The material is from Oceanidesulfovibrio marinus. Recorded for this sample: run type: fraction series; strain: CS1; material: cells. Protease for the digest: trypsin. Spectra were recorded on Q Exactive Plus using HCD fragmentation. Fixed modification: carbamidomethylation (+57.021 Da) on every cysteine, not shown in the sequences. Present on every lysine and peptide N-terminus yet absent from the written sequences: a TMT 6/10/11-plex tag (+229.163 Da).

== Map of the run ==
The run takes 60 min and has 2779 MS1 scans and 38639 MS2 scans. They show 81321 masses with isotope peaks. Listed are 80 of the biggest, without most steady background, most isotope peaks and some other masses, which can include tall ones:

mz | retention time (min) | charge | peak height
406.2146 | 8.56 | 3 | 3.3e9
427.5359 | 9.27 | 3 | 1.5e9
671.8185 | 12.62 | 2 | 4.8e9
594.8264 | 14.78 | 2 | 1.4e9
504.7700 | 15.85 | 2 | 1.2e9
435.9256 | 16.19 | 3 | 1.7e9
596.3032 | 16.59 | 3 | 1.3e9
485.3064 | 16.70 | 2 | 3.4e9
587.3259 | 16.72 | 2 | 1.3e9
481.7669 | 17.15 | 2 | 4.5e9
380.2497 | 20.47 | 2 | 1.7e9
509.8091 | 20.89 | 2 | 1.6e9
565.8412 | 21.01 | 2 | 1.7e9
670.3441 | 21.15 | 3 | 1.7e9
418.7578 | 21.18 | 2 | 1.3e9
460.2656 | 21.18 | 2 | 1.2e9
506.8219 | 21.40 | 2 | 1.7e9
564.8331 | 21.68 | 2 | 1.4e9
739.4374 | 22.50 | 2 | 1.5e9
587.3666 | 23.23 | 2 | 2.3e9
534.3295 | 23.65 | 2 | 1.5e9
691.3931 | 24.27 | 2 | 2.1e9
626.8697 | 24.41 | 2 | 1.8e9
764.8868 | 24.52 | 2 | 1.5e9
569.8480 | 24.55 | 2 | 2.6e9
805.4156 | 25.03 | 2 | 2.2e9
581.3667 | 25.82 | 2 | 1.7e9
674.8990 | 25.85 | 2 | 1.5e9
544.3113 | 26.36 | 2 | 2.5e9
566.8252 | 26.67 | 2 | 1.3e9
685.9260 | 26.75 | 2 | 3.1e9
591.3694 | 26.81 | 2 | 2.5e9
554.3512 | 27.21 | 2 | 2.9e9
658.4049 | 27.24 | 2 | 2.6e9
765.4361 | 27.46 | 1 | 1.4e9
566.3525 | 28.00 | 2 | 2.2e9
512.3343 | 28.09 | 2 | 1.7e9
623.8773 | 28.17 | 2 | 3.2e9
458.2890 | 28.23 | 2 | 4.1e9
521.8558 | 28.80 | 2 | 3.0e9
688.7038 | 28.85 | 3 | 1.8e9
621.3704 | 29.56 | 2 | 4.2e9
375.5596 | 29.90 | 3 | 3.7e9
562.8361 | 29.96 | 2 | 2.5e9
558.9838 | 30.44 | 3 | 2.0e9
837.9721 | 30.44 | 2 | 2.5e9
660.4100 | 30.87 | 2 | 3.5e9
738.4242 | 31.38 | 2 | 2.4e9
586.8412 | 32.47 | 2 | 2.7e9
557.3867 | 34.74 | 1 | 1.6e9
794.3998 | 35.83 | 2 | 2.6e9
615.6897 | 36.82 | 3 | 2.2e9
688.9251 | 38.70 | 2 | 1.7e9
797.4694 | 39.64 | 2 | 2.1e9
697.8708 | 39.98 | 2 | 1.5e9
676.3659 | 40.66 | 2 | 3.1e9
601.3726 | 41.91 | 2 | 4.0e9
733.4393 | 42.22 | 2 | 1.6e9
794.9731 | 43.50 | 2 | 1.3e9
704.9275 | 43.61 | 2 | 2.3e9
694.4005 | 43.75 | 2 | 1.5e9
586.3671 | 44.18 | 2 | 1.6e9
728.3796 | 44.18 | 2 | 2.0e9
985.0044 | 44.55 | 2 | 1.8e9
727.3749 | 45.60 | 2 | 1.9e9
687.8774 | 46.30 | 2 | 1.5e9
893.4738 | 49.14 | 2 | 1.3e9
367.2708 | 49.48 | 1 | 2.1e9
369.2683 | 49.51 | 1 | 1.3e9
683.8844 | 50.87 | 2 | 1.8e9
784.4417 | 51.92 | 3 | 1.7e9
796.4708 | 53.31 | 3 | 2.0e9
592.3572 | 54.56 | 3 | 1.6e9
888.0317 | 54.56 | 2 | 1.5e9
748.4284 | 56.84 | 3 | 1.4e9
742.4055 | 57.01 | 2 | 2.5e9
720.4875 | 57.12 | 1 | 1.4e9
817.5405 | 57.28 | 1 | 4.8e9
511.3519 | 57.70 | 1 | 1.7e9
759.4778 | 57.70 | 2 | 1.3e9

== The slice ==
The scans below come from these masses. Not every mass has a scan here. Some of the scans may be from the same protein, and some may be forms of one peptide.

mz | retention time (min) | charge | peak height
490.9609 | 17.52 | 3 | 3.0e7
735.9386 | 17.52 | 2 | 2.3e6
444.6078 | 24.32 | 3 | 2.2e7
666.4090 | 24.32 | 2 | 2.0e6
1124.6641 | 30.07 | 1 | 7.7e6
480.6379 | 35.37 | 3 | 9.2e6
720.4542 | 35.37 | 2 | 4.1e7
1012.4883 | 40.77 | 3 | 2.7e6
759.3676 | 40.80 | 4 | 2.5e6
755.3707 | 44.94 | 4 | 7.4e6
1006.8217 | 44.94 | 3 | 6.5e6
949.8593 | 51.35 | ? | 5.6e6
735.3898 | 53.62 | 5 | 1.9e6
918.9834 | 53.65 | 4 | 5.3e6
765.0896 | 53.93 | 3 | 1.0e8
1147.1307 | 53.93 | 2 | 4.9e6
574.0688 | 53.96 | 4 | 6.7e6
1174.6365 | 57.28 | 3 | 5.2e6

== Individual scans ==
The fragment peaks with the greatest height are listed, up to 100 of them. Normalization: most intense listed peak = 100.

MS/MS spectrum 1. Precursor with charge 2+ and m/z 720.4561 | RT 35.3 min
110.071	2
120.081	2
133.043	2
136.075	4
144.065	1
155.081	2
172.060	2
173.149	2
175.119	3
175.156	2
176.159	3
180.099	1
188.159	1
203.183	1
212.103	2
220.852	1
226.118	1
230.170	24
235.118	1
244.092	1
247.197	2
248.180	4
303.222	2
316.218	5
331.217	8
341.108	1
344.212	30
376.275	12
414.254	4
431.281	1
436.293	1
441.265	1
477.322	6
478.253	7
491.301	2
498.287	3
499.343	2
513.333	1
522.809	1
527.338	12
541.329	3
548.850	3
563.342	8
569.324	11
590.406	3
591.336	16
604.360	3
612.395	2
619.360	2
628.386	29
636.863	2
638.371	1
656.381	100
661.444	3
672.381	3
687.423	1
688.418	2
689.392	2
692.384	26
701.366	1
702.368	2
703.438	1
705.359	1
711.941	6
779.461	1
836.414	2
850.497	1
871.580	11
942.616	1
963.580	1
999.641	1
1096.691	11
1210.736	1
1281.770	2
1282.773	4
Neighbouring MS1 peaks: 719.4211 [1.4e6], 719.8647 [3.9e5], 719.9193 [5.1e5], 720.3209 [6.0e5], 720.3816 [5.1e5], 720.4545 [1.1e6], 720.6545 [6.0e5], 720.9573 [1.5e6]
Fragment assignments:
  376.275 y1 +K
  477.322 y2 +T
  590.406 y3 +L
  661.444 y4 +A
  871.580 y6 +PL
  436.293 y6++
  942.616 y7 +A
  999.641 y8 +G
  1096.691 y9 +P
  548.850 y9++
  344.212 b1 +N
  441.265 b2 +P
  498.287 b3 +G
  569.324 b4 +A
  779.461 b6 +PL
  850.497 b7 +A
  963.580 b8 +L
  316.218 a1
  541.329 a4
  711.941 precursor-NH3++
  226.118 PGA internal
  230.170 intact tag
Hits:
  NPGAPLALTK (secure, 99%)
Source protein: Aliphatic sulfonate ABC transporter substrate-binding protein (E8L03_00975, A0ABX6NAG7)

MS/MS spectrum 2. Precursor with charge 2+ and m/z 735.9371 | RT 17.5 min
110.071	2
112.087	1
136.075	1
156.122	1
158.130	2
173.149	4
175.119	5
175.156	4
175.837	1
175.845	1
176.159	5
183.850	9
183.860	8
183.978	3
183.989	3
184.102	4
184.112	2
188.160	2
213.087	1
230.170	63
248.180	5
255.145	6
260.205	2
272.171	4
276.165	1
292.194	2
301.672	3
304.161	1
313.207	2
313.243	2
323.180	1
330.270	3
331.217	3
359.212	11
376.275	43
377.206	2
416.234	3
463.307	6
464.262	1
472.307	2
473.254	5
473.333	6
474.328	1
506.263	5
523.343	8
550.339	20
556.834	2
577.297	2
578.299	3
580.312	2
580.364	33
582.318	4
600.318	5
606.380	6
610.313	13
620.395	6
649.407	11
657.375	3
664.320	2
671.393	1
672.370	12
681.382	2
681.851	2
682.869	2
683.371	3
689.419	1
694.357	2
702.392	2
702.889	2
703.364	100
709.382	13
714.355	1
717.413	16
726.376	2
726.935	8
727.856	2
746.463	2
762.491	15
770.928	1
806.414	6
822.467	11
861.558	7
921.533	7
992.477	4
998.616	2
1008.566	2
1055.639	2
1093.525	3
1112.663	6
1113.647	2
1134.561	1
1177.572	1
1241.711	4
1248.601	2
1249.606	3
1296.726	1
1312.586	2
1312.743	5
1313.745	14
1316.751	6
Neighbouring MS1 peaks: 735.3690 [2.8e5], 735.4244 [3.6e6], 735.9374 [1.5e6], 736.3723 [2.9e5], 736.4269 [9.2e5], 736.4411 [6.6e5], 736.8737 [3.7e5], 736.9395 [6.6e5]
Fragment assignments:
  376.275 y1 +K
  463.307 y2 +S
  550.339 y3 +S
  649.407 y4 +V
  762.491 y5 +L
  861.558 y6 +V
  998.616 y7 +H
  1055.639 y8 +G
  1112.663 y9 +G
  556.834 y9++
  359.212 b1 +E
  416.234 b2 +G
  473.254 b3 +G
  610.313 b4 +H
  709.382 b5 +V
  822.467 b6 +L
  921.533 b7 +V
  1008.566 b8 +S
  331.217 a1
  582.318 a4
  726.935 precursor-H2O++
  110.071 imm. H
  230.170 intact tag
Hits:
  EGGHVLVSSK (secure, 99%)
Source protein: Aliphatic sulfonate ABC transporter substrate-binding protein (E8L03_00975, A0ABX6NAG7)

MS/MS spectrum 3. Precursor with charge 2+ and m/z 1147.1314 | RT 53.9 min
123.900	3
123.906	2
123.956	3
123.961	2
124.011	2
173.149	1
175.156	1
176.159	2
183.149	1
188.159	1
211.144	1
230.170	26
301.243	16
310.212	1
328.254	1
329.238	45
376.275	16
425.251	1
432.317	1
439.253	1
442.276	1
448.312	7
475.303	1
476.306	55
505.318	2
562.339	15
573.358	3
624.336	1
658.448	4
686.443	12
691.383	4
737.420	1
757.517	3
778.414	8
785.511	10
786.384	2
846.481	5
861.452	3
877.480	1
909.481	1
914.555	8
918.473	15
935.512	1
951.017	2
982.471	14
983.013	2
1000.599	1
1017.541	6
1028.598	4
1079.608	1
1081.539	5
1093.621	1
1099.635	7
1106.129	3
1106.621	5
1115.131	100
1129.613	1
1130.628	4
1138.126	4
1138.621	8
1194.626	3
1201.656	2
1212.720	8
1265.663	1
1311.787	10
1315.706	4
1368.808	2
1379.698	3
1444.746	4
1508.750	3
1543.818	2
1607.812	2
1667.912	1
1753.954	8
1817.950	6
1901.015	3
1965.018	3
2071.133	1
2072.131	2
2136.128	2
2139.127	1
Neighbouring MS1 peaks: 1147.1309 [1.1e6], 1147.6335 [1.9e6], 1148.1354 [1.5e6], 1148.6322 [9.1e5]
Fragment assignments:
  376.275 y1 +K
  505.318 y2 +E
  562.339 y3 +G
  691.383 y4 +E
  778.414 y5 +S
  982.471 y7 +GM[Oxidation]
  1081.539 y8 +V
  1194.626 y9 +L
  1265.663 y10 +A
  1379.698 y11 +N
  1508.750 y12 +E
  1607.812 y13 +V
  1817.950 y15 +PI
  909.481 y15++
  1965.018 y16 +F
  983.013 y16++
  329.238 b1 +V
  476.306 b2 +F
  573.358 b3 +P
  686.443 b4 +I
  785.511 b5 +V
  914.555 b6 +E
  1028.598 b7 +N
  1099.635 b8 +A
  1212.720 b9 +L
  1311.787 b10 +V
  1368.808 b11 +G
  861.452 y6-CH4SO
  918.473 y7-CH4SO
  1017.541 y8-CH4SO
  1130.628 y9-CH4SO
  1201.656 y10-CH4SO
  1315.706 y11-CH4SO
  1444.746 y12-CH4SO
  1543.818 y13-CH4SO
  1753.954 y15-CH4SO
  877.480 y15-CH4SO++
  1901.015 y16-CH4SO
  951.017 y16-CH4SO++
  1667.912 b14-CH4SO
  301.243 a1
  448.312 a2
  658.448 a4
  757.517 a5
  1000.599 a7
  1115.131 precursor-CH4SO++
  1138.126 precursor-H2O++
  1138.621 precursor-NH3++
  183.149 PI-CO internal
  211.144 PI internal
  310.212 PIV internal
  439.253 PIVE internal
  624.336 PIVENA internal
  230.170 intact tag
Hits:
  VFPIVENALVGM[Oxidation]SEGEK (secure, 99%)
Source protein: Peptidyl-prolyl cis-trans isomerase (DQK91_18360, A0A6P1ZF70)

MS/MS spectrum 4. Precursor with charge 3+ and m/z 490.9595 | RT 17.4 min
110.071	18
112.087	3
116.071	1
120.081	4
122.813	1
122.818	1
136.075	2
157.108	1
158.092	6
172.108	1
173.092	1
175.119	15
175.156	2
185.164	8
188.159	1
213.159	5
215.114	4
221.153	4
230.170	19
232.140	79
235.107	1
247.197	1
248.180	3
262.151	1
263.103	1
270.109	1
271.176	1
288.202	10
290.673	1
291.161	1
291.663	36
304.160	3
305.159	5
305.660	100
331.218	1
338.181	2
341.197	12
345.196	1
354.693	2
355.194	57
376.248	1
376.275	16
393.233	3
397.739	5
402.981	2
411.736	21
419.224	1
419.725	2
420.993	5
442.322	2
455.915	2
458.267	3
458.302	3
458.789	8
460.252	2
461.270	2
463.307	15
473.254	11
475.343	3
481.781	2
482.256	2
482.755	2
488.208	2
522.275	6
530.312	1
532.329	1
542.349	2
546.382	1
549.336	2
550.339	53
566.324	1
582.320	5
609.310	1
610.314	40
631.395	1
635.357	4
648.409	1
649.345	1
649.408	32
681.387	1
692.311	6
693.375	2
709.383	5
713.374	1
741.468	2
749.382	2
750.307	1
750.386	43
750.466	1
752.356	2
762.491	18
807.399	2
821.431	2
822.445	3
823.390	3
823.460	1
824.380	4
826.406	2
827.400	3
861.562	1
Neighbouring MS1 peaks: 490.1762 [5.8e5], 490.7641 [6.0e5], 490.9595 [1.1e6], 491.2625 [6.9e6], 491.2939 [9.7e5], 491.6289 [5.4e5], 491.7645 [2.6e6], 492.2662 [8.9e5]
Same neutral mass as scan 2, at another charge and at about the same time. Shared peaks include scan 2's b4, b5, y1, y2, y3, y4, y5 and y6.
Fragment assignments:
  376.275 y1 +K
  463.307 y2 +S
  550.339 y3 +S
  649.408 y4 +V
  762.491 y5 +L
  861.562 y6 +V
  473.254 b3 +EGG
  610.314 b4 +H
  305.660 b4++
  709.383 b5 +V
  355.194 b5++
  411.736 b6++ +L
  461.270 b7++ +V
  532.329 y3-H2O
  631.395 y4-H2O
  331.218 a1
  582.320 a4
  681.387 a5
  185.164 VL-CO internal
  213.159 VL internal
  110.071 imm. H
  230.170 intact tag
Hits:
  EGGHVLVSSK (secure, 99%)
Source protein: Aliphatic sulfonate ABC transporter substrate-binding protein (E8L03_00975, A0ABX6NAG7)

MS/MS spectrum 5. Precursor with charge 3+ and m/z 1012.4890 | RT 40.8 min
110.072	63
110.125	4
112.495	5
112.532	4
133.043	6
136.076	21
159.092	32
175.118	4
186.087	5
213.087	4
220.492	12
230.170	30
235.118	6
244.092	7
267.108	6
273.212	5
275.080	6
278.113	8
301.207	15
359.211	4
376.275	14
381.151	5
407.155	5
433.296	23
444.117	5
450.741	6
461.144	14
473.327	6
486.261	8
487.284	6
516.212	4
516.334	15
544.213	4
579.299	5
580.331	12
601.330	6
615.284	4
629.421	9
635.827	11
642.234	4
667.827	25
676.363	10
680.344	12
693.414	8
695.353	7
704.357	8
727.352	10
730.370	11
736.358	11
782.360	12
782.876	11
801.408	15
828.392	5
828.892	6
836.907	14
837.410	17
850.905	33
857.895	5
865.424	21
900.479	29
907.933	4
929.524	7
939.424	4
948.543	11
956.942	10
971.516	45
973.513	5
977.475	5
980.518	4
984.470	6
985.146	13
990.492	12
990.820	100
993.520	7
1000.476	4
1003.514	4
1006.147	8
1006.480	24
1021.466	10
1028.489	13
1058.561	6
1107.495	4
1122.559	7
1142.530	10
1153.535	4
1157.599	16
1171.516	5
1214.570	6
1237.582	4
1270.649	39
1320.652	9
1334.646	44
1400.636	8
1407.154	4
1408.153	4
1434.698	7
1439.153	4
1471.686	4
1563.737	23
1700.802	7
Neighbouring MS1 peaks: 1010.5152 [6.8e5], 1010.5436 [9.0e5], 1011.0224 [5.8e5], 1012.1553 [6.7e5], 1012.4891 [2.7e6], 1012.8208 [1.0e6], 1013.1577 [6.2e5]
Fragment assignments:
  376.275 y1 +K
  433.296 y2 +G
  580.331 y3 +M[Oxidation]
  693.414 y4 +I
  993.520 y7 +GNE
  1122.559 y8 +E
  1237.582 y9 +D
  1334.646 y10 +P
  667.827 y10++
  1471.686 y11 +H
  736.358 y11++
  857.895 y13++ +NE
  939.424 y14++ +Y
  301.207 b1 +A
  487.284 b2 +W
  601.330 b3 +N
  730.370 b4 +E
  801.408 b5 +A
  900.479 b6 +V
  971.516 b7 +A
  1157.599 b8 +W
  1320.652 b9 +Y
  1434.698 b10 +N
  1563.737 b11 +E
  1700.802 b12 +H
  850.905 b12++
  956.942 b14++ +PD
  1021.466 b15++ +E
  1171.516 b18++ +GNE
  516.334 y3-CH4SO
  629.421 y4-CH4SO
  929.524 y7-CH4SO
  1058.561 y8-CH4SO
  1270.649 y10-CH4SO
  635.827 y10-CH4SO++
  704.357 y11-CH4SO++
  727.352 y11-H2O++
  273.212 a1
  990.820 precursor-CH4SO+++
  1006.147 precursor-H2O+++
  1006.480 precursor-NH3+++
  213.087 PD internal
  235.118 HP internal
  244.092 NE internal
  267.108 EH internal
  278.113 YN internal
  381.151 NEH internal
  407.155 YNE internal
  544.213 YNEH internal
  642.234 PDEGNE internal
  110.072 imm. H
  136.076 imm. Y
  159.092 imm. W
  230.170 intact tag
Hits:
  AWNEAVAWYNEHPDEGNEIM[Oxidation]GK picked at isotope +1 (secure, 99%)
Source protein: Aliphatic sulfonate ABC transporter substrate-binding protein (E8L03_00975, A0ABX6NAG7)

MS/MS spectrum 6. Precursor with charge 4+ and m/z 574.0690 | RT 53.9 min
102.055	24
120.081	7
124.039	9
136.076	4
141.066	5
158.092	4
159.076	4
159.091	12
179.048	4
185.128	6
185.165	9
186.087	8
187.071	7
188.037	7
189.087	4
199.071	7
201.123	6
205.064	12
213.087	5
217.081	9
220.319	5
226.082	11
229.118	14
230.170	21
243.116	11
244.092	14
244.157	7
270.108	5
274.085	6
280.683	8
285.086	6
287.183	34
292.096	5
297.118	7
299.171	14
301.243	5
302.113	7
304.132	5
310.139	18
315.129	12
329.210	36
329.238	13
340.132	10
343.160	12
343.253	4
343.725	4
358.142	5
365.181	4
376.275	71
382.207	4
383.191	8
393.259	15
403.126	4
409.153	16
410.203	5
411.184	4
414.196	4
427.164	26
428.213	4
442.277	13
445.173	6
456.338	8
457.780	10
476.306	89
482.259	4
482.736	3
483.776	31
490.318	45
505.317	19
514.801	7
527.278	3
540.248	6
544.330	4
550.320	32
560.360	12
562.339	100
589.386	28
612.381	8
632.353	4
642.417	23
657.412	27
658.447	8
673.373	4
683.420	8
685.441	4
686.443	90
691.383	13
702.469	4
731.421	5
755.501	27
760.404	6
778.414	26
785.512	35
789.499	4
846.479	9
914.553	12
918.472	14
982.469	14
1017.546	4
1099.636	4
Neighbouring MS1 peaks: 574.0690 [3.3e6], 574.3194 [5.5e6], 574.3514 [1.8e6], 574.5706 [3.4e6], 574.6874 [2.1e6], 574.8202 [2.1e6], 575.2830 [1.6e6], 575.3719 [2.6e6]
Same neutral mass as scan 3, in a different charge state and at about the same time. Shared peaks include that scan's b6, b8, y1, y2, y3, y4, y5 and y7.
Fragment assignments:
  376.275 y1 +K
  505.317 y2 +E
  562.339 y3 +G
  691.383 y4 +E
  778.414 y5 +S
  982.469 y7 +GM[Oxidation]
  329.238 b1 +V
  476.306 b2 +F
  686.443 b4 +PI
  785.512 b5 +V
  914.553 b6 +E
  1099.636 b8 +NA
  244.157 y2-H2O++
  544.330 y3-H2O
  673.373 y4-H2O
  760.404 y5-H2O
  918.472 y7-CH4SO
  482.736 y7-H2O++
  1017.546 y8-CH4SO
  301.243 a1
  658.447 a4
  274.085 GM[Oxidation]S-H2O internal
  292.096 GM[Oxidation]S internal
  297.118 ENA-H2O internal
  299.171 NAL internal
  304.132 VGM[Oxidation] internal
  315.129 ENA internal
  343.160 VEN internal
  414.196 VENA internal
  428.213 ENAL internal
  102.055 imm. E
  120.081 imm. F
  230.170 intact tag
Hits:
  VFPIVENALVGM[Oxidation]SEGEK (secure, 99%)
Source protein: Peptidyl-prolyl cis-trans isomerase (DQK91_18360, A0A6P1ZF70)
Probable co-eluting peptide: ILWLPPDPPSK/3 at m/z 574.35, with b2 456.338, y3 560.360, b3 642.417, y4 657.412, b4 755.501

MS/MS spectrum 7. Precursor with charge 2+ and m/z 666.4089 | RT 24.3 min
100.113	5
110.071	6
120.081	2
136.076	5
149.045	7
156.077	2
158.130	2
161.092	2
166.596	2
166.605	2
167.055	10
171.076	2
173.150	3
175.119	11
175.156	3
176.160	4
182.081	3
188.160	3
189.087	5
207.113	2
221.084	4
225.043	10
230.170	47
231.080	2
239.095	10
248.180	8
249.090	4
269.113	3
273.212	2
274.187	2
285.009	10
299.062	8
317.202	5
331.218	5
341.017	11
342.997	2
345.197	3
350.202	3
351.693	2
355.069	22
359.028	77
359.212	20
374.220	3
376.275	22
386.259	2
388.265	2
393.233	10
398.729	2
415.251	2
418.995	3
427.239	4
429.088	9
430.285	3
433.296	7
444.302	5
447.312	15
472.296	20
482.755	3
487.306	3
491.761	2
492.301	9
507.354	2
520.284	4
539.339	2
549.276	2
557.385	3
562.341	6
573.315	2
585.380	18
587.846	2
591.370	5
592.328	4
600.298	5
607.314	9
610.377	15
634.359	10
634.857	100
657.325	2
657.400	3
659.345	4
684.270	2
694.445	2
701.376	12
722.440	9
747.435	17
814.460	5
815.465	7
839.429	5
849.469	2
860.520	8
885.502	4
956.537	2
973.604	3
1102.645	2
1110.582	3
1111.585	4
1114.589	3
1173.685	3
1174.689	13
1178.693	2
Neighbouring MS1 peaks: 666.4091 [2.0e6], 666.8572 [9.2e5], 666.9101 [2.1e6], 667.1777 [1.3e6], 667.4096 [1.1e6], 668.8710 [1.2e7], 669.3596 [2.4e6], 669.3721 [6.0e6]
Fragment assignments:
  376.275 y1 +K
  447.312 y2 +A
  610.377 y3 +Y
  747.435 y4 +H
  374.220 y4++
  860.520 y5 +I
  973.604 y6 +I
  487.306 y6++
  359.212 b1 +E
  472.296 b2 +I
  585.380 b3 +I
  722.440 b4 +H
  885.502 b5 +Y
  956.537 b6 +A
  430.285 y2-NH3
  331.218 a1
  444.302 a2
  557.385 a3
  694.445 a4
  657.400 precursor-H2O++
  110.071 imm. H
  136.076 imm. Y
  230.170 intact tag
Hits:
  EIIHYAK (secure, 99%)
Source protein: Aliphatic sulfonate ABC transporter substrate-binding protein (E8L03_00975, A0ABX6NAG7)

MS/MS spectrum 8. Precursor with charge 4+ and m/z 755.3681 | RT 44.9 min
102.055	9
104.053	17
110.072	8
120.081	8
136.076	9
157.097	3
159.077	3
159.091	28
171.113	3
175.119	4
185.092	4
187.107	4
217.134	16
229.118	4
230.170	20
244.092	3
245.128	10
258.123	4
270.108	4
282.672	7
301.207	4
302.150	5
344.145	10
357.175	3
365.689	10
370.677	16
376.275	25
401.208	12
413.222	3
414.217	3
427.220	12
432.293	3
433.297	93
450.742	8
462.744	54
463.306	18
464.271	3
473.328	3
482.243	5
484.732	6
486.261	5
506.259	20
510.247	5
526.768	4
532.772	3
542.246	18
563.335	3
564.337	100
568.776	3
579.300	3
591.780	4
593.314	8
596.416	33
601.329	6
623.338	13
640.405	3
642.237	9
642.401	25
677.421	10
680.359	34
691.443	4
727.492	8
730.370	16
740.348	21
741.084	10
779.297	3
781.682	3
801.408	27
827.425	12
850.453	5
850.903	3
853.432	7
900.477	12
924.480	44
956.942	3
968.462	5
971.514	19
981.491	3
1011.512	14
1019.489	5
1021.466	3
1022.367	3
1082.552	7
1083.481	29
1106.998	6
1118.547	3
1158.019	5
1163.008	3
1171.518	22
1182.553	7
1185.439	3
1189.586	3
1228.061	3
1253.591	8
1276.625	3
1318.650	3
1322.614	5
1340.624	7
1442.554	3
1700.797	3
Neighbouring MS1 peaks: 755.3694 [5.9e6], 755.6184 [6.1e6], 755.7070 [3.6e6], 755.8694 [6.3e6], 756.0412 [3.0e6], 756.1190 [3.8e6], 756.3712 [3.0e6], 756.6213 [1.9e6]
Fragment assignments:
  376.275 y1 +K
  433.297 y2 +G
  564.337 y3 +M
  282.672 y3++
  677.421 y4 +I
  1318.650 y10
  301.207 b1 +A
  601.329 b3 +WN
  730.370 b4 +E
  801.408 b5 +A
  900.477 b6 +V
  971.514 b7 +A
  1700.797 b12
  850.903 b12++
  956.942 b14++ +PD
  1021.466 b15++ +E
  1106.998 b17++ +GN
  1171.518 b18++ +E
  1228.061 b19++ +I
  1163.008 b18-NH3++
  357.175 NEI internal
  642.237 PDEGNE internal
  102.055 imm. E
  104.053 imm. M
  110.072 imm. H
  136.076 imm. Y
  159.091 imm. W
  230.170 intact tag
Hits:
  AWNEAVAWYNEHPDEGNEIMGK (secure, 99%)
Source protein: Aliphatic sulfonate ABC transporter substrate-binding protein (E8L03_00975, A0ABX6NAG7)

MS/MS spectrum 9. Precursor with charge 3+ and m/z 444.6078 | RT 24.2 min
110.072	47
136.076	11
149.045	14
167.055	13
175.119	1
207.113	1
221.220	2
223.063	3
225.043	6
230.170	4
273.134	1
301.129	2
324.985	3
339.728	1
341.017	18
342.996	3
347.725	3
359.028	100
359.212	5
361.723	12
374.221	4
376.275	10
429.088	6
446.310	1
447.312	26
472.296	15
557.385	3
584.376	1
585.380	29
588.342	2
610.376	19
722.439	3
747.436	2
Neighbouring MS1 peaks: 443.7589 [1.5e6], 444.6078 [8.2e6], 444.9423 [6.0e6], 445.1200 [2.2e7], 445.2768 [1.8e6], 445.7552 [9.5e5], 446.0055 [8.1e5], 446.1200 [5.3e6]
Same neutral mass as scan 7, in a different charge state and at about the same time. Recurring here: scan 7's b2, b3, b4, y1, y2, y3, y4 and y4++.
Fragment assignments:
  376.275 y1 +K
  447.312 y2 +A
  610.376 y3 +Y
  747.436 y4 +H
  374.221 y4++
  359.212 b1 +E
  472.296 b2 +I
  585.380 b3 +I
  722.439 b4 +H
  361.723 b4++
  557.385 a3
  273.134 HY-CO internal
  301.129 HY internal
  110.072 imm. H
  136.076 imm. Y
  230.170 intact tag
Hits:
  EIIHYAK (secure, 99%)
Source protein: Aliphatic sulfonate ABC transporter substrate-binding protein (E8L03_00975, A0ABX6NAG7)

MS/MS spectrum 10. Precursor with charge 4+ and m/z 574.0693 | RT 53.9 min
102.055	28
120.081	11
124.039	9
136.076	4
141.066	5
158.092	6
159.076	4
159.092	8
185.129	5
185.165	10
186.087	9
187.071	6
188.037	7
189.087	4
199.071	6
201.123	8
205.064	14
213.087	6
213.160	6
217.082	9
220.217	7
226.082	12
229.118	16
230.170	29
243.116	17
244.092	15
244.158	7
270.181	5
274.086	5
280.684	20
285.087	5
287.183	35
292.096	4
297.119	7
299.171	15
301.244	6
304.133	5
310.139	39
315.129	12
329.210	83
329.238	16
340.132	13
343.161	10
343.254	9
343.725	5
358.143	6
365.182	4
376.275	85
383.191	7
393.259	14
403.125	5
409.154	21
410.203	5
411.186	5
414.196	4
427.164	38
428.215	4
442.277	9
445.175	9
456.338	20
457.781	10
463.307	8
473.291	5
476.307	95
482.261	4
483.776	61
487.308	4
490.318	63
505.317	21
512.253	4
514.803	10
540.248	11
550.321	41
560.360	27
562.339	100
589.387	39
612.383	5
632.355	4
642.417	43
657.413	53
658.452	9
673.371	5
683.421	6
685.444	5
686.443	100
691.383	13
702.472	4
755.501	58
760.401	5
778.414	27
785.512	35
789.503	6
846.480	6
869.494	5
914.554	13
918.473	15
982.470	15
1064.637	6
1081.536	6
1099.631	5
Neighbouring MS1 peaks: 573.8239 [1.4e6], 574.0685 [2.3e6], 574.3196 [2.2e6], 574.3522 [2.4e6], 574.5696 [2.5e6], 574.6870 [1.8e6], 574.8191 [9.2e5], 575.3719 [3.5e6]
Same neutral mass as scan 3, at another charge and at about the same time. Shared peaks include scan 3's b8, y1, y2, y3, y4, y5, y7 and y8.
Fragment assignments:
  376.275 y1 +K
  505.317 y2 +E
  562.339 y3 +G
  691.383 y4 +E
  778.414 y5 +S
  982.470 y7 +GM[Oxidation]
  1081.536 y8 +V
  329.238 b1 +V
  476.307 b2 +F
  686.443 b4 +PI
  785.512 b5 +V
  914.554 b6 +E
  1099.631 b8 +NA
  487.308 y2-H2O
  244.158 y2-H2O++
  673.371 y4-H2O
  760.401 y5-H2O
  918.473 y7-CH4SO
  301.244 a1
  658.452 a4
  270.181 LVG internal
  274.086 GM[Oxidation]S-H2O internal
  292.096 GM[Oxidation]S internal
  297.119 ENA-H2O internal
  299.171 NAL internal
  304.133 VGM[Oxidation] internal
  315.129 ENA internal
  343.161 VEN internal
  414.196 VENA internal
  428.215 ENAL internal
  102.055 imm. E
  120.081 imm. F
  230.170 intact tag
Hits:
  VFPIVENALVGM[Oxidation]SEGEK (secure, 99%)
Source protein: Peptidyl-prolyl cis-trans isomerase (DQK91_18360, A0A6P1ZF70)
Probable co-eluting peptide: ILWLPPDPPSK/3 at m/z 574.35, with b2 456.338, y2 463.307, y3 560.360, b3 642.417, y4 657.413, b4 755.501, y6 869.494, b7 1064.637

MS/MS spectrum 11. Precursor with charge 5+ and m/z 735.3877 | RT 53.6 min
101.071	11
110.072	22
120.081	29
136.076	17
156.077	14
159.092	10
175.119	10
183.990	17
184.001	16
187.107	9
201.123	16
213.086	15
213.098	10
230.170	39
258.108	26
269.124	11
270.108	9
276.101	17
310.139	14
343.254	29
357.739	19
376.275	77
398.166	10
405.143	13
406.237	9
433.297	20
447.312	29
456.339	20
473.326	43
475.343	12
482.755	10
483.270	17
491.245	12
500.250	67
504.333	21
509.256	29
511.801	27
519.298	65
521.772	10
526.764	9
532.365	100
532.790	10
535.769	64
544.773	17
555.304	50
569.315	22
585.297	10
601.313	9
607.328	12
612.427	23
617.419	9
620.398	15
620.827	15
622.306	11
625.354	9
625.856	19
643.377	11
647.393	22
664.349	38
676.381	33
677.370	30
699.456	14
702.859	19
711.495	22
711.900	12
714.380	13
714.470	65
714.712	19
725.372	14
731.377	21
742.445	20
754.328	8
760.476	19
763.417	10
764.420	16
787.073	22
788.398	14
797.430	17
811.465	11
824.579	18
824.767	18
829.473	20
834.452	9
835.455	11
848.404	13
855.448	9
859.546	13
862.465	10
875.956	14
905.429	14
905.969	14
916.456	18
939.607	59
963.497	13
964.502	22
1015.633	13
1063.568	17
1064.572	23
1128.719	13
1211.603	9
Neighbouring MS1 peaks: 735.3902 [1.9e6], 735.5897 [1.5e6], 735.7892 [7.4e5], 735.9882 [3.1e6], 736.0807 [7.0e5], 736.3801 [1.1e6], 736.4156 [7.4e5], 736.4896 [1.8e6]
Fragment assignments:
  376.275 y1 +K
  433.297 y2 +G
  504.333 y3 +A
  617.419 y4 +L
  714.470 y5 +P
  357.739 y5++
  511.801 y8++ +GNH
  569.315 y9++ +D
  625.856 y10++ +L
  676.381 y11++ +T
  711.900 y12++ +A
  797.430 y14++ +GN
  787.073 y21+++
  824.767 y22+++ +L
  862.465 y23+++ +L
  519.298 b3 +STT
  731.377 b5 +PD
  788.398 b6 +G
  916.456 b7 +Q
  270.108 PDG internal
  398.166 PDGQ internal
  101.071 imm. Q
  110.072 imm. H
  230.170 intact tag
Hits:
  STTPDGQTALLSVIDITDGNATLDGNHPLAGK with a sodium ion in place of a proton (+21.982 Da) (unlocalised) (probable, 90%)
Source protein: Peptidyl-prolyl cis-trans isomerase (DQK91_18360, A0A6P1ZF70)

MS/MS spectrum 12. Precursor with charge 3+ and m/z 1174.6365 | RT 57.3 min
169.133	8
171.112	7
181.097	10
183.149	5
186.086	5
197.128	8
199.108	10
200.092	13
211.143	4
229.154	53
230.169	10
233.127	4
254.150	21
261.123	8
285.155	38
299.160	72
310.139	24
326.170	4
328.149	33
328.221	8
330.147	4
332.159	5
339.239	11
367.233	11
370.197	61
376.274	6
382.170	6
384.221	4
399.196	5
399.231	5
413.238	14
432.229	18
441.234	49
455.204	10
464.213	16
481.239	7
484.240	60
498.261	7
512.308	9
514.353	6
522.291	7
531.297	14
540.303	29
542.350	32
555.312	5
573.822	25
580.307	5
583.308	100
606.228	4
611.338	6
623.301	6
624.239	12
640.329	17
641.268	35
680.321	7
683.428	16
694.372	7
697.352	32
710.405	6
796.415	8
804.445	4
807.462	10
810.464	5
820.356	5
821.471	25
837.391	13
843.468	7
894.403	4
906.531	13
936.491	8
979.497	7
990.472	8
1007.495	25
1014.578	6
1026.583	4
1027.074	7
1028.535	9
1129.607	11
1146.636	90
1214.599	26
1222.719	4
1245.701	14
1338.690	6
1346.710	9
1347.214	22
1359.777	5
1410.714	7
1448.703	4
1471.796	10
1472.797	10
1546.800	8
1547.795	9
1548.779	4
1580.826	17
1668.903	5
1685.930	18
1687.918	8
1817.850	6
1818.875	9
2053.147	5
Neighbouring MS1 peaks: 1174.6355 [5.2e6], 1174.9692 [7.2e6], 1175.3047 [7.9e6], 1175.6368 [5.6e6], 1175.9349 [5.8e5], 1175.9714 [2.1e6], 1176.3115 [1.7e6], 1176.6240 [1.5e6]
Fragment assignments: none
Hits: unidentified

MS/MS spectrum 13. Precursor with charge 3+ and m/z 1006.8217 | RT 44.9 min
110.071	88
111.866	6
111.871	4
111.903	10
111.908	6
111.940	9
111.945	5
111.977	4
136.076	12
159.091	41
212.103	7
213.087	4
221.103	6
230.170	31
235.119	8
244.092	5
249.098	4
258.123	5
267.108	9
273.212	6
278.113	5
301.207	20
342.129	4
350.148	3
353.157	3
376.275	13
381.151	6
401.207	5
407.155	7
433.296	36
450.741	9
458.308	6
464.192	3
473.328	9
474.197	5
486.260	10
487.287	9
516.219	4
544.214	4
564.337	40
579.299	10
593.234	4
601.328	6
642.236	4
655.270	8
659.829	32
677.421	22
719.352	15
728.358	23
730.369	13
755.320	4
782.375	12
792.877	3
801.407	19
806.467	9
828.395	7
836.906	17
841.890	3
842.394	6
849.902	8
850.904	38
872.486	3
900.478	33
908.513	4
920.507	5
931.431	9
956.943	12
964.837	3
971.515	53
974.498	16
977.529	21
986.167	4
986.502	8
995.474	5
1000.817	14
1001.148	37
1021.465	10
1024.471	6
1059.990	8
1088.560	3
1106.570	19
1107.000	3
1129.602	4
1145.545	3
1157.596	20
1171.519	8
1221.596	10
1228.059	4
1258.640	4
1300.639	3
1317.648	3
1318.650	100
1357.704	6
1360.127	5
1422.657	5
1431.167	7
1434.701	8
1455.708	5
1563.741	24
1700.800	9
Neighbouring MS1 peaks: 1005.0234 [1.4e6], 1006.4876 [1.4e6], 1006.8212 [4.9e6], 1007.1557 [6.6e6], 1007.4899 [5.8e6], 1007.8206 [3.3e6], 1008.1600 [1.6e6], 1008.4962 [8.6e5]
The same neutral mass as scan 8, in a different charge state and at about the same time. The peaks in common include scan 8's b17++, b18++, b19++, y1, y2, y3, y4 and y10.
Fragment assignments:
  376.275 y1 +K
  433.296 y2 +G
  564.337 y3 +M
  677.421 y4 +I
  806.467 y5 +E
  920.507 y6 +N
  977.529 y7 +G
  1106.570 y8 +E
  1221.596 y9 +D
  1318.650 y10 +P
  659.829 y10++
  1455.708 y11 +H
  728.358 y11++
  792.877 y12++ +E
  849.902 y13++ +N
  931.431 y14++ +Y
  1024.471 y15++ +W
  1059.990 y16++ +A
  301.207 b1 +A
  487.287 b2 +W
  601.328 b3 +N
  730.369 b4 +E
  801.407 b5 +A
  900.478 b6 +V
  971.515 b7 +A
  1157.596 b8 +W
  1434.701 b10 +YN
  1563.741 b11 +E
  1700.800 b12 +H
  850.904 b12++
  956.943 b14++ +PD
  1021.465 b15++ +E
  1107.000 b17++ +GN
  1171.519 b18++ +E
  1228.059 b19++ +I
  1088.560 y8-H2O
  1300.639 y10-H2O
  719.352 y11-H2O++
  841.890 b12-H2O++
  842.394 b12-NH3++
  273.212 a1
  872.486 a6
  1129.602 a8
  1000.817 precursor-H2O+++
  1001.148 precursor-NH3+++
  213.087 PD internal
  235.119 HP internal
  244.092 NE internal
  249.098 EH-H2O internal
  258.123 AW internal
  267.108 EH internal
  278.113 YN internal
  342.129 PDE internal
  350.148 WY internal
  381.151 NEH internal
  407.155 YNE internal
  464.192 WYN internal
  544.214 YNEH internal
  593.234 WYNE internal
  642.236 PDEGNE internal
  110.071 imm. H
  136.076 imm. Y
  159.091 imm. W
  230.170 intact tag
Hits:
  AWNEAVAWYNEHPDEGNEIMGK (secure, 99%)
Source protein: Aliphatic sulfonate ABC transporter substrate-binding protein (E8L03_00975, A0ABX6NAG7)

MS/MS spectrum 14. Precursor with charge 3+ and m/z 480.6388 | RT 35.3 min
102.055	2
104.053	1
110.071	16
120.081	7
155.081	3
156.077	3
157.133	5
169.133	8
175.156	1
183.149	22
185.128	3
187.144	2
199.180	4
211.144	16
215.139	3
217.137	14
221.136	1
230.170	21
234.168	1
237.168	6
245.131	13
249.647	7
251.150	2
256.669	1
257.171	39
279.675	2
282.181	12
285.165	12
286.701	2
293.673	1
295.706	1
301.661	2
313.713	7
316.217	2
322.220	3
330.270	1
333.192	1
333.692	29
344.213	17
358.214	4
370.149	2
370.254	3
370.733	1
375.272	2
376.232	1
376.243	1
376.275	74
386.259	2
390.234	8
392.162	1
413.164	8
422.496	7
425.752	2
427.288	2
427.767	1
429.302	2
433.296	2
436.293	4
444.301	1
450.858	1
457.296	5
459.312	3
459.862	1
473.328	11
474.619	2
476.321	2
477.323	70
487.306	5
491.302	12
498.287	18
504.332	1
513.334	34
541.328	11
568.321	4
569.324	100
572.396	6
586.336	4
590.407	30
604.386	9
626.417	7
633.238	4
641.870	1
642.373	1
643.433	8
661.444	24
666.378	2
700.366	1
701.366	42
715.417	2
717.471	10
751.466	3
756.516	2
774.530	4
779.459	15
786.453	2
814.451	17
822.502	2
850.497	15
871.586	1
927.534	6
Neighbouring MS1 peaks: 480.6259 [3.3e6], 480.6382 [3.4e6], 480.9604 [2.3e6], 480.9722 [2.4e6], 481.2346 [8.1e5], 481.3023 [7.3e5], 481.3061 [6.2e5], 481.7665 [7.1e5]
The same neutral mass as scan 1, at another charge and at about the same time. Recurring here: that scan's b6, b7, y1, y2, y3, y4, y6 and y6++.
Fragment assignments:
  376.275 y1 +K
  477.323 y2 +T
  590.407 y3 +L
  295.706 y3++
  661.444 y4 +A
  774.530 y5 +L
  871.586 y6 +P
  436.293 y6++
  344.213 b1 +N
  498.287 b3 +PG
  569.324 b4 +A
  666.378 b5 +P
  779.459 b6 +L
  850.497 b7 +A
  459.312 y2-H2O
  572.396 y3-H2O
  286.701 y3-H2O++
  643.433 y4-H2O
  322.220 y4-H2O++
  756.516 y5-H2O
  427.288 y6-H2O++
  316.217 a1
  541.328 a4
  751.466 a6
  822.502 a7
  155.081 PG internal
  157.133 LA-CO internal
  183.149 PL-CO internal
  185.128 LA internal
  187.144 LT-CO internal
  211.144 PL internal
  215.139 LT internal
  282.181 APL internal
  230.170 intact tag
Hits:
  NPGAPLALTK (secure, 99%)
Source protein: Aliphatic sulfonate ABC transporter substrate-binding protein (E8L03_00975, A0ABX6NAG7)

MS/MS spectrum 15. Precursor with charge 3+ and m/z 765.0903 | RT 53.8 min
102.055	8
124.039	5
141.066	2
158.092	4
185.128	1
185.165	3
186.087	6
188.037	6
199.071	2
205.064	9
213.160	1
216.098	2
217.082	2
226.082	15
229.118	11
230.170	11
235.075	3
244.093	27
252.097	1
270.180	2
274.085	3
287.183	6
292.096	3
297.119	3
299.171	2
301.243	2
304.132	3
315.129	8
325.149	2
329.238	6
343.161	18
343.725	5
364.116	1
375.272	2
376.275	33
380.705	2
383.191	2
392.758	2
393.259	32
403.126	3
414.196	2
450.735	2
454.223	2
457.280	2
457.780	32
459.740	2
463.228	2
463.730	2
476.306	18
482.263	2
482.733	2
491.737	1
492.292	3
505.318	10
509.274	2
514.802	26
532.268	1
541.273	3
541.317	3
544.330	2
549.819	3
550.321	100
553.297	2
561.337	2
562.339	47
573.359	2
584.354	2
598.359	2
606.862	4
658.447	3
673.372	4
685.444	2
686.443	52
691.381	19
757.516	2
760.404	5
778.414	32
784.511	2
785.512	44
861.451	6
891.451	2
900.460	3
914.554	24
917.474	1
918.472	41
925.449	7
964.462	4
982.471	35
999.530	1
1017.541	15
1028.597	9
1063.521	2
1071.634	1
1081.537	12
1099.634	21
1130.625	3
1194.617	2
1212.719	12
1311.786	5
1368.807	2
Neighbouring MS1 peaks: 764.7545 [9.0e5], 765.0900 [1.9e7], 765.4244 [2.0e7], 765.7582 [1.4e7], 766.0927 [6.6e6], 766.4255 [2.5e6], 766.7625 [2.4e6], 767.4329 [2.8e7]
The same neutral mass as scan 3, at another charge and at about the same time. Shared peaks include that scan's y1, y2, y3, y4, y5, y7, y8 and y9.
Fragment assignments:
  376.275 y1 +K
  505.318 y2 +E
  562.339 y3 +G
  691.381 y4 +E
  778.414 y5 +S
  925.449 y6 +M[Oxidation]
  463.228 y6++
  982.471 y7 +G
  491.737 y7++
  1081.537 y8 +V
  541.273 y8++
  1194.617 y9 +L
  329.238 b1 +V
  476.306 b2 +F
  573.359 b3 +P
  686.443 b4 +I
  785.512 b5 +V
  914.554 b6 +E
  1028.597 b7 +N
  1099.634 b8 +A
  1212.719 b9 +L
  1311.786 b10 +V
  1368.807 b11 +G
  544.330 y3-H2O
  673.372 y4-H2O
  760.404 y5-H2O
  380.705 y5-H2O++
  861.451 y6-CH4SO
  454.223 y6-H2O++
  918.472 y7-CH4SO
  964.462 y7-H2O
  459.740 y7-CH4SO++
  482.733 y7-H2O++
  1017.541 y8-CH4SO
  1063.521 y8-H2O
  509.274 y8-CH4SO++
  532.268 y8-H2O++
  1130.625 y9-CH4SO
  301.243 a1
  658.447 a4
  757.516 a5
  1071.634 a8
  158.092 NA-CO internal
  185.128 AL internal
  185.165 IV-CO internal
  186.087 NA internal
  199.071 SE-H2O internal
  205.064 GM[Oxidation] internal
  213.160 IV internal
  216.098 EN-CO internal
  217.082 SE internal
  226.082 EN-H2O internal
  229.118 VE internal
  235.075 M[Oxidation]S internal
  244.093 EN internal
  270.180 LVG internal
  274.085 GM[Oxidation]S-H2O internal
  292.096 GM[Oxidation]S internal
  297.119 ENA-H2O internal
  299.171 NAL internal
  304.132 VGM[Oxidation] internal
  315.129 ENA internal
  325.149 VEN-H2O internal
  343.161 VEN internal
  364.116 M[Oxidation]SE internal
  414.196 VENA internal
  457.280 FPIV internal
  553.297 PIVEN internal
  102.055 imm. E
  230.170 intact tag
  463.730 y6++ isotope
Hits:
  VFPIVENALVGM[Oxidation]SEGEK (secure, 99%)
Source protein: Peptidyl-prolyl cis-trans isomerase (DQK91_18360, A0A6P1ZF70)

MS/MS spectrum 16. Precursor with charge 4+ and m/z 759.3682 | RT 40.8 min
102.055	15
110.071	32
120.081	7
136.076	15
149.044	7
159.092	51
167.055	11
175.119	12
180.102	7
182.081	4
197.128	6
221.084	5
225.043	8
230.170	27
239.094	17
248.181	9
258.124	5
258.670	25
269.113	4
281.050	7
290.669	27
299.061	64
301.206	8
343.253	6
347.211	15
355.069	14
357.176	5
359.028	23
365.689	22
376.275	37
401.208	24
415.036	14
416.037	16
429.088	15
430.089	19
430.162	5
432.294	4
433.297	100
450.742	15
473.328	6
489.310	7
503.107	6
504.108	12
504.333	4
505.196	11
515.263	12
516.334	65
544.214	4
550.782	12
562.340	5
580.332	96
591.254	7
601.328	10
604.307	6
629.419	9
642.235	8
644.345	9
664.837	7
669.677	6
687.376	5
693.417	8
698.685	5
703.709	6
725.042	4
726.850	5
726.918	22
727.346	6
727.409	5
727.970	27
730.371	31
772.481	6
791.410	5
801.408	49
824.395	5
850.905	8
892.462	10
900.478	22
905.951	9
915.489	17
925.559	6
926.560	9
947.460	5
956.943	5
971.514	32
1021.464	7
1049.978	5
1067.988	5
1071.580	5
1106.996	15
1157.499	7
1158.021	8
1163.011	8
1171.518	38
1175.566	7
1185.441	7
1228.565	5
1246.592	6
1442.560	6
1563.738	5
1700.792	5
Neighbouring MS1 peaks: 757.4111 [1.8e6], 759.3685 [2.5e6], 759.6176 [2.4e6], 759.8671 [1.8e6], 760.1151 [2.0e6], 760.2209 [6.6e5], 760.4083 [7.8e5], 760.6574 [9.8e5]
Compared with scan 8, this peptide measures about 16.00 Da heavier. Shared peaks include scan 8's b12, b12++, b14++, b15++, b17++, b18++, y1 and y2. Shifted by that mass, divided by the ion's charge: that scan's y3 to 580.332, y3++ to 290.669, y4 to 693.417.
Fragment assignments:
  376.275 y1 +K
  433.297 y2 +G
  580.332 y3 +M[Oxidation]
  290.669 y3++
  693.417 y4 +I
  347.211 y4++
  1067.988 y16++
  301.206 b1 +A
  601.328 b3 +WN
  730.371 b4 +E
  801.408 b5 +A
  900.478 b6 +V
  971.514 b7 +A
  1563.738 b11
  1700.792 b12 +H
  850.905 b12++
  956.943 b14++ +PD
  1021.464 b15++ +E
  1049.978 b16++ +G
  1106.996 b17++ +N
  1171.518 b18++ +E
  516.334 y3-CH4SO
  258.670 y3-CH4SO++
  629.419 y4-CH4SO
  727.346 y11-H2O++
  1163.011 b18-NH3++
  258.124 AW internal
  357.176 NEI internal
  544.214 YNEH internal
  642.235 PDEGNE internal
  102.055 imm. E
  110.071 imm. H
  136.076 imm. Y
  159.092 imm. W
  230.170 intact tag
Hits:
  AWNEAVAWYNEHPDEGNEIM[Oxidation]GK (secure, 99%)
Source protein: Aliphatic sulfonate ABC transporter substrate-binding protein (E8L03_00975, A0ABX6NAG7)

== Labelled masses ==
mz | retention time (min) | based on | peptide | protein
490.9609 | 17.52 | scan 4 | EGGHVLVSSK | Aliphatic sulfonate ABC transporter substrate-binding protein (A0ABX6NAG7)
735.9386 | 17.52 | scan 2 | EGGHVLVSSK | Aliphatic sulfonate ABC transporter substrate-binding protein (A0ABX6NAG7)
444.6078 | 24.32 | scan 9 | EIIHYAK | Aliphatic sulfonate ABC transporter substrate-binding protein (A0ABX6NAG7)
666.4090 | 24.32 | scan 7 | EIIHYAK | Aliphatic sulfonate ABC transporter substrate-binding protein (A0ABX6NAG7)
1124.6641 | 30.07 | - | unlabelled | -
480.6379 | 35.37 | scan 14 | NPGAPLALTK | Aliphatic sulfonate ABC transporter substrate-binding protein (A0ABX6NAG7)
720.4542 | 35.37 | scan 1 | NPGAPLALTK | Aliphatic sulfonate ABC transporter substrate-binding protein (A0ABX6NAG7)
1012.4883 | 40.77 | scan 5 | AWNEAVAWYNEHPDEGNEIM[Oxidation]GK picked at isotope +1 | Aliphatic sulfonate ABC transporter substrate-binding protein (A0ABX6NAG7)
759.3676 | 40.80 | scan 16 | AWNEAVAWYNEHPDEGNEIM[Oxidation]GK | Aliphatic sulfonate ABC transporter substrate-binding protein (A0ABX6NAG7)
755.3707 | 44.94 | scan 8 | AWNEAVAWYNEHPDEGNEIMGK | Aliphatic sulfonate ABC transporter substrate-binding protein (A0ABX6NAG7)
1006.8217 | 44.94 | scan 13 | AWNEAVAWYNEHPDEGNEIMGK | Aliphatic sulfonate ABC transporter substrate-binding protein (A0ABX6NAG7)
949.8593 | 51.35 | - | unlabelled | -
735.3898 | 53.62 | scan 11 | STTPDGQTALLSVIDITDGNATLDGNHPLAGK, carrying a sodium ion in place of a proton (+21.982 Da) at an undetermined site | Peptidyl-prolyl cis-trans isomerase (A0A6P1ZF70)
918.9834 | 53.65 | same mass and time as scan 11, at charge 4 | STTPDGQTALLSVIDITDGNATLDGNHPLAGK, carrying a sodium ion in place of a proton (+21.982 Da) at an undetermined site | Peptidyl-prolyl cis-trans isomerase (A0A6P1ZF70)
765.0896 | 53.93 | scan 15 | VFPIVENALVGM[Oxidation]SEGEK | Peptidyl-prolyl cis-trans isomerase (A0A6P1ZF70)
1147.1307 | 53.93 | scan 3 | VFPIVENALVGM[Oxidation]SEGEK | Peptidyl-prolyl cis-trans isomerase (A0A6P1ZF70)
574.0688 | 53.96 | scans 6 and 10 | VFPIVENALVGM[Oxidation]SEGEK | Peptidyl-prolyl cis-trans isomerase (A0A6P1ZF70)
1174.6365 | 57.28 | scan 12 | unlabelled | -

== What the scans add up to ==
- Scans 1, 2, 4, 5, 7, 8, 9, 13, 14 and 16: 4 peptides of Aliphatic sulfonate ABC transporter substrate-binding protein (E8L03_00975, A0ABX6NAG7). These scans cover residues 92-98, 196-205 and 225-256 of its 329 residues.
- Scans 3, 6, 10, 11 and 15: 2 peptides of Peptidyl-prolyl cis-trans isomerase (DQK91_18360, A0A6P1ZF70). These scans cover residues 42-58 and 97-128 of its 140 residues.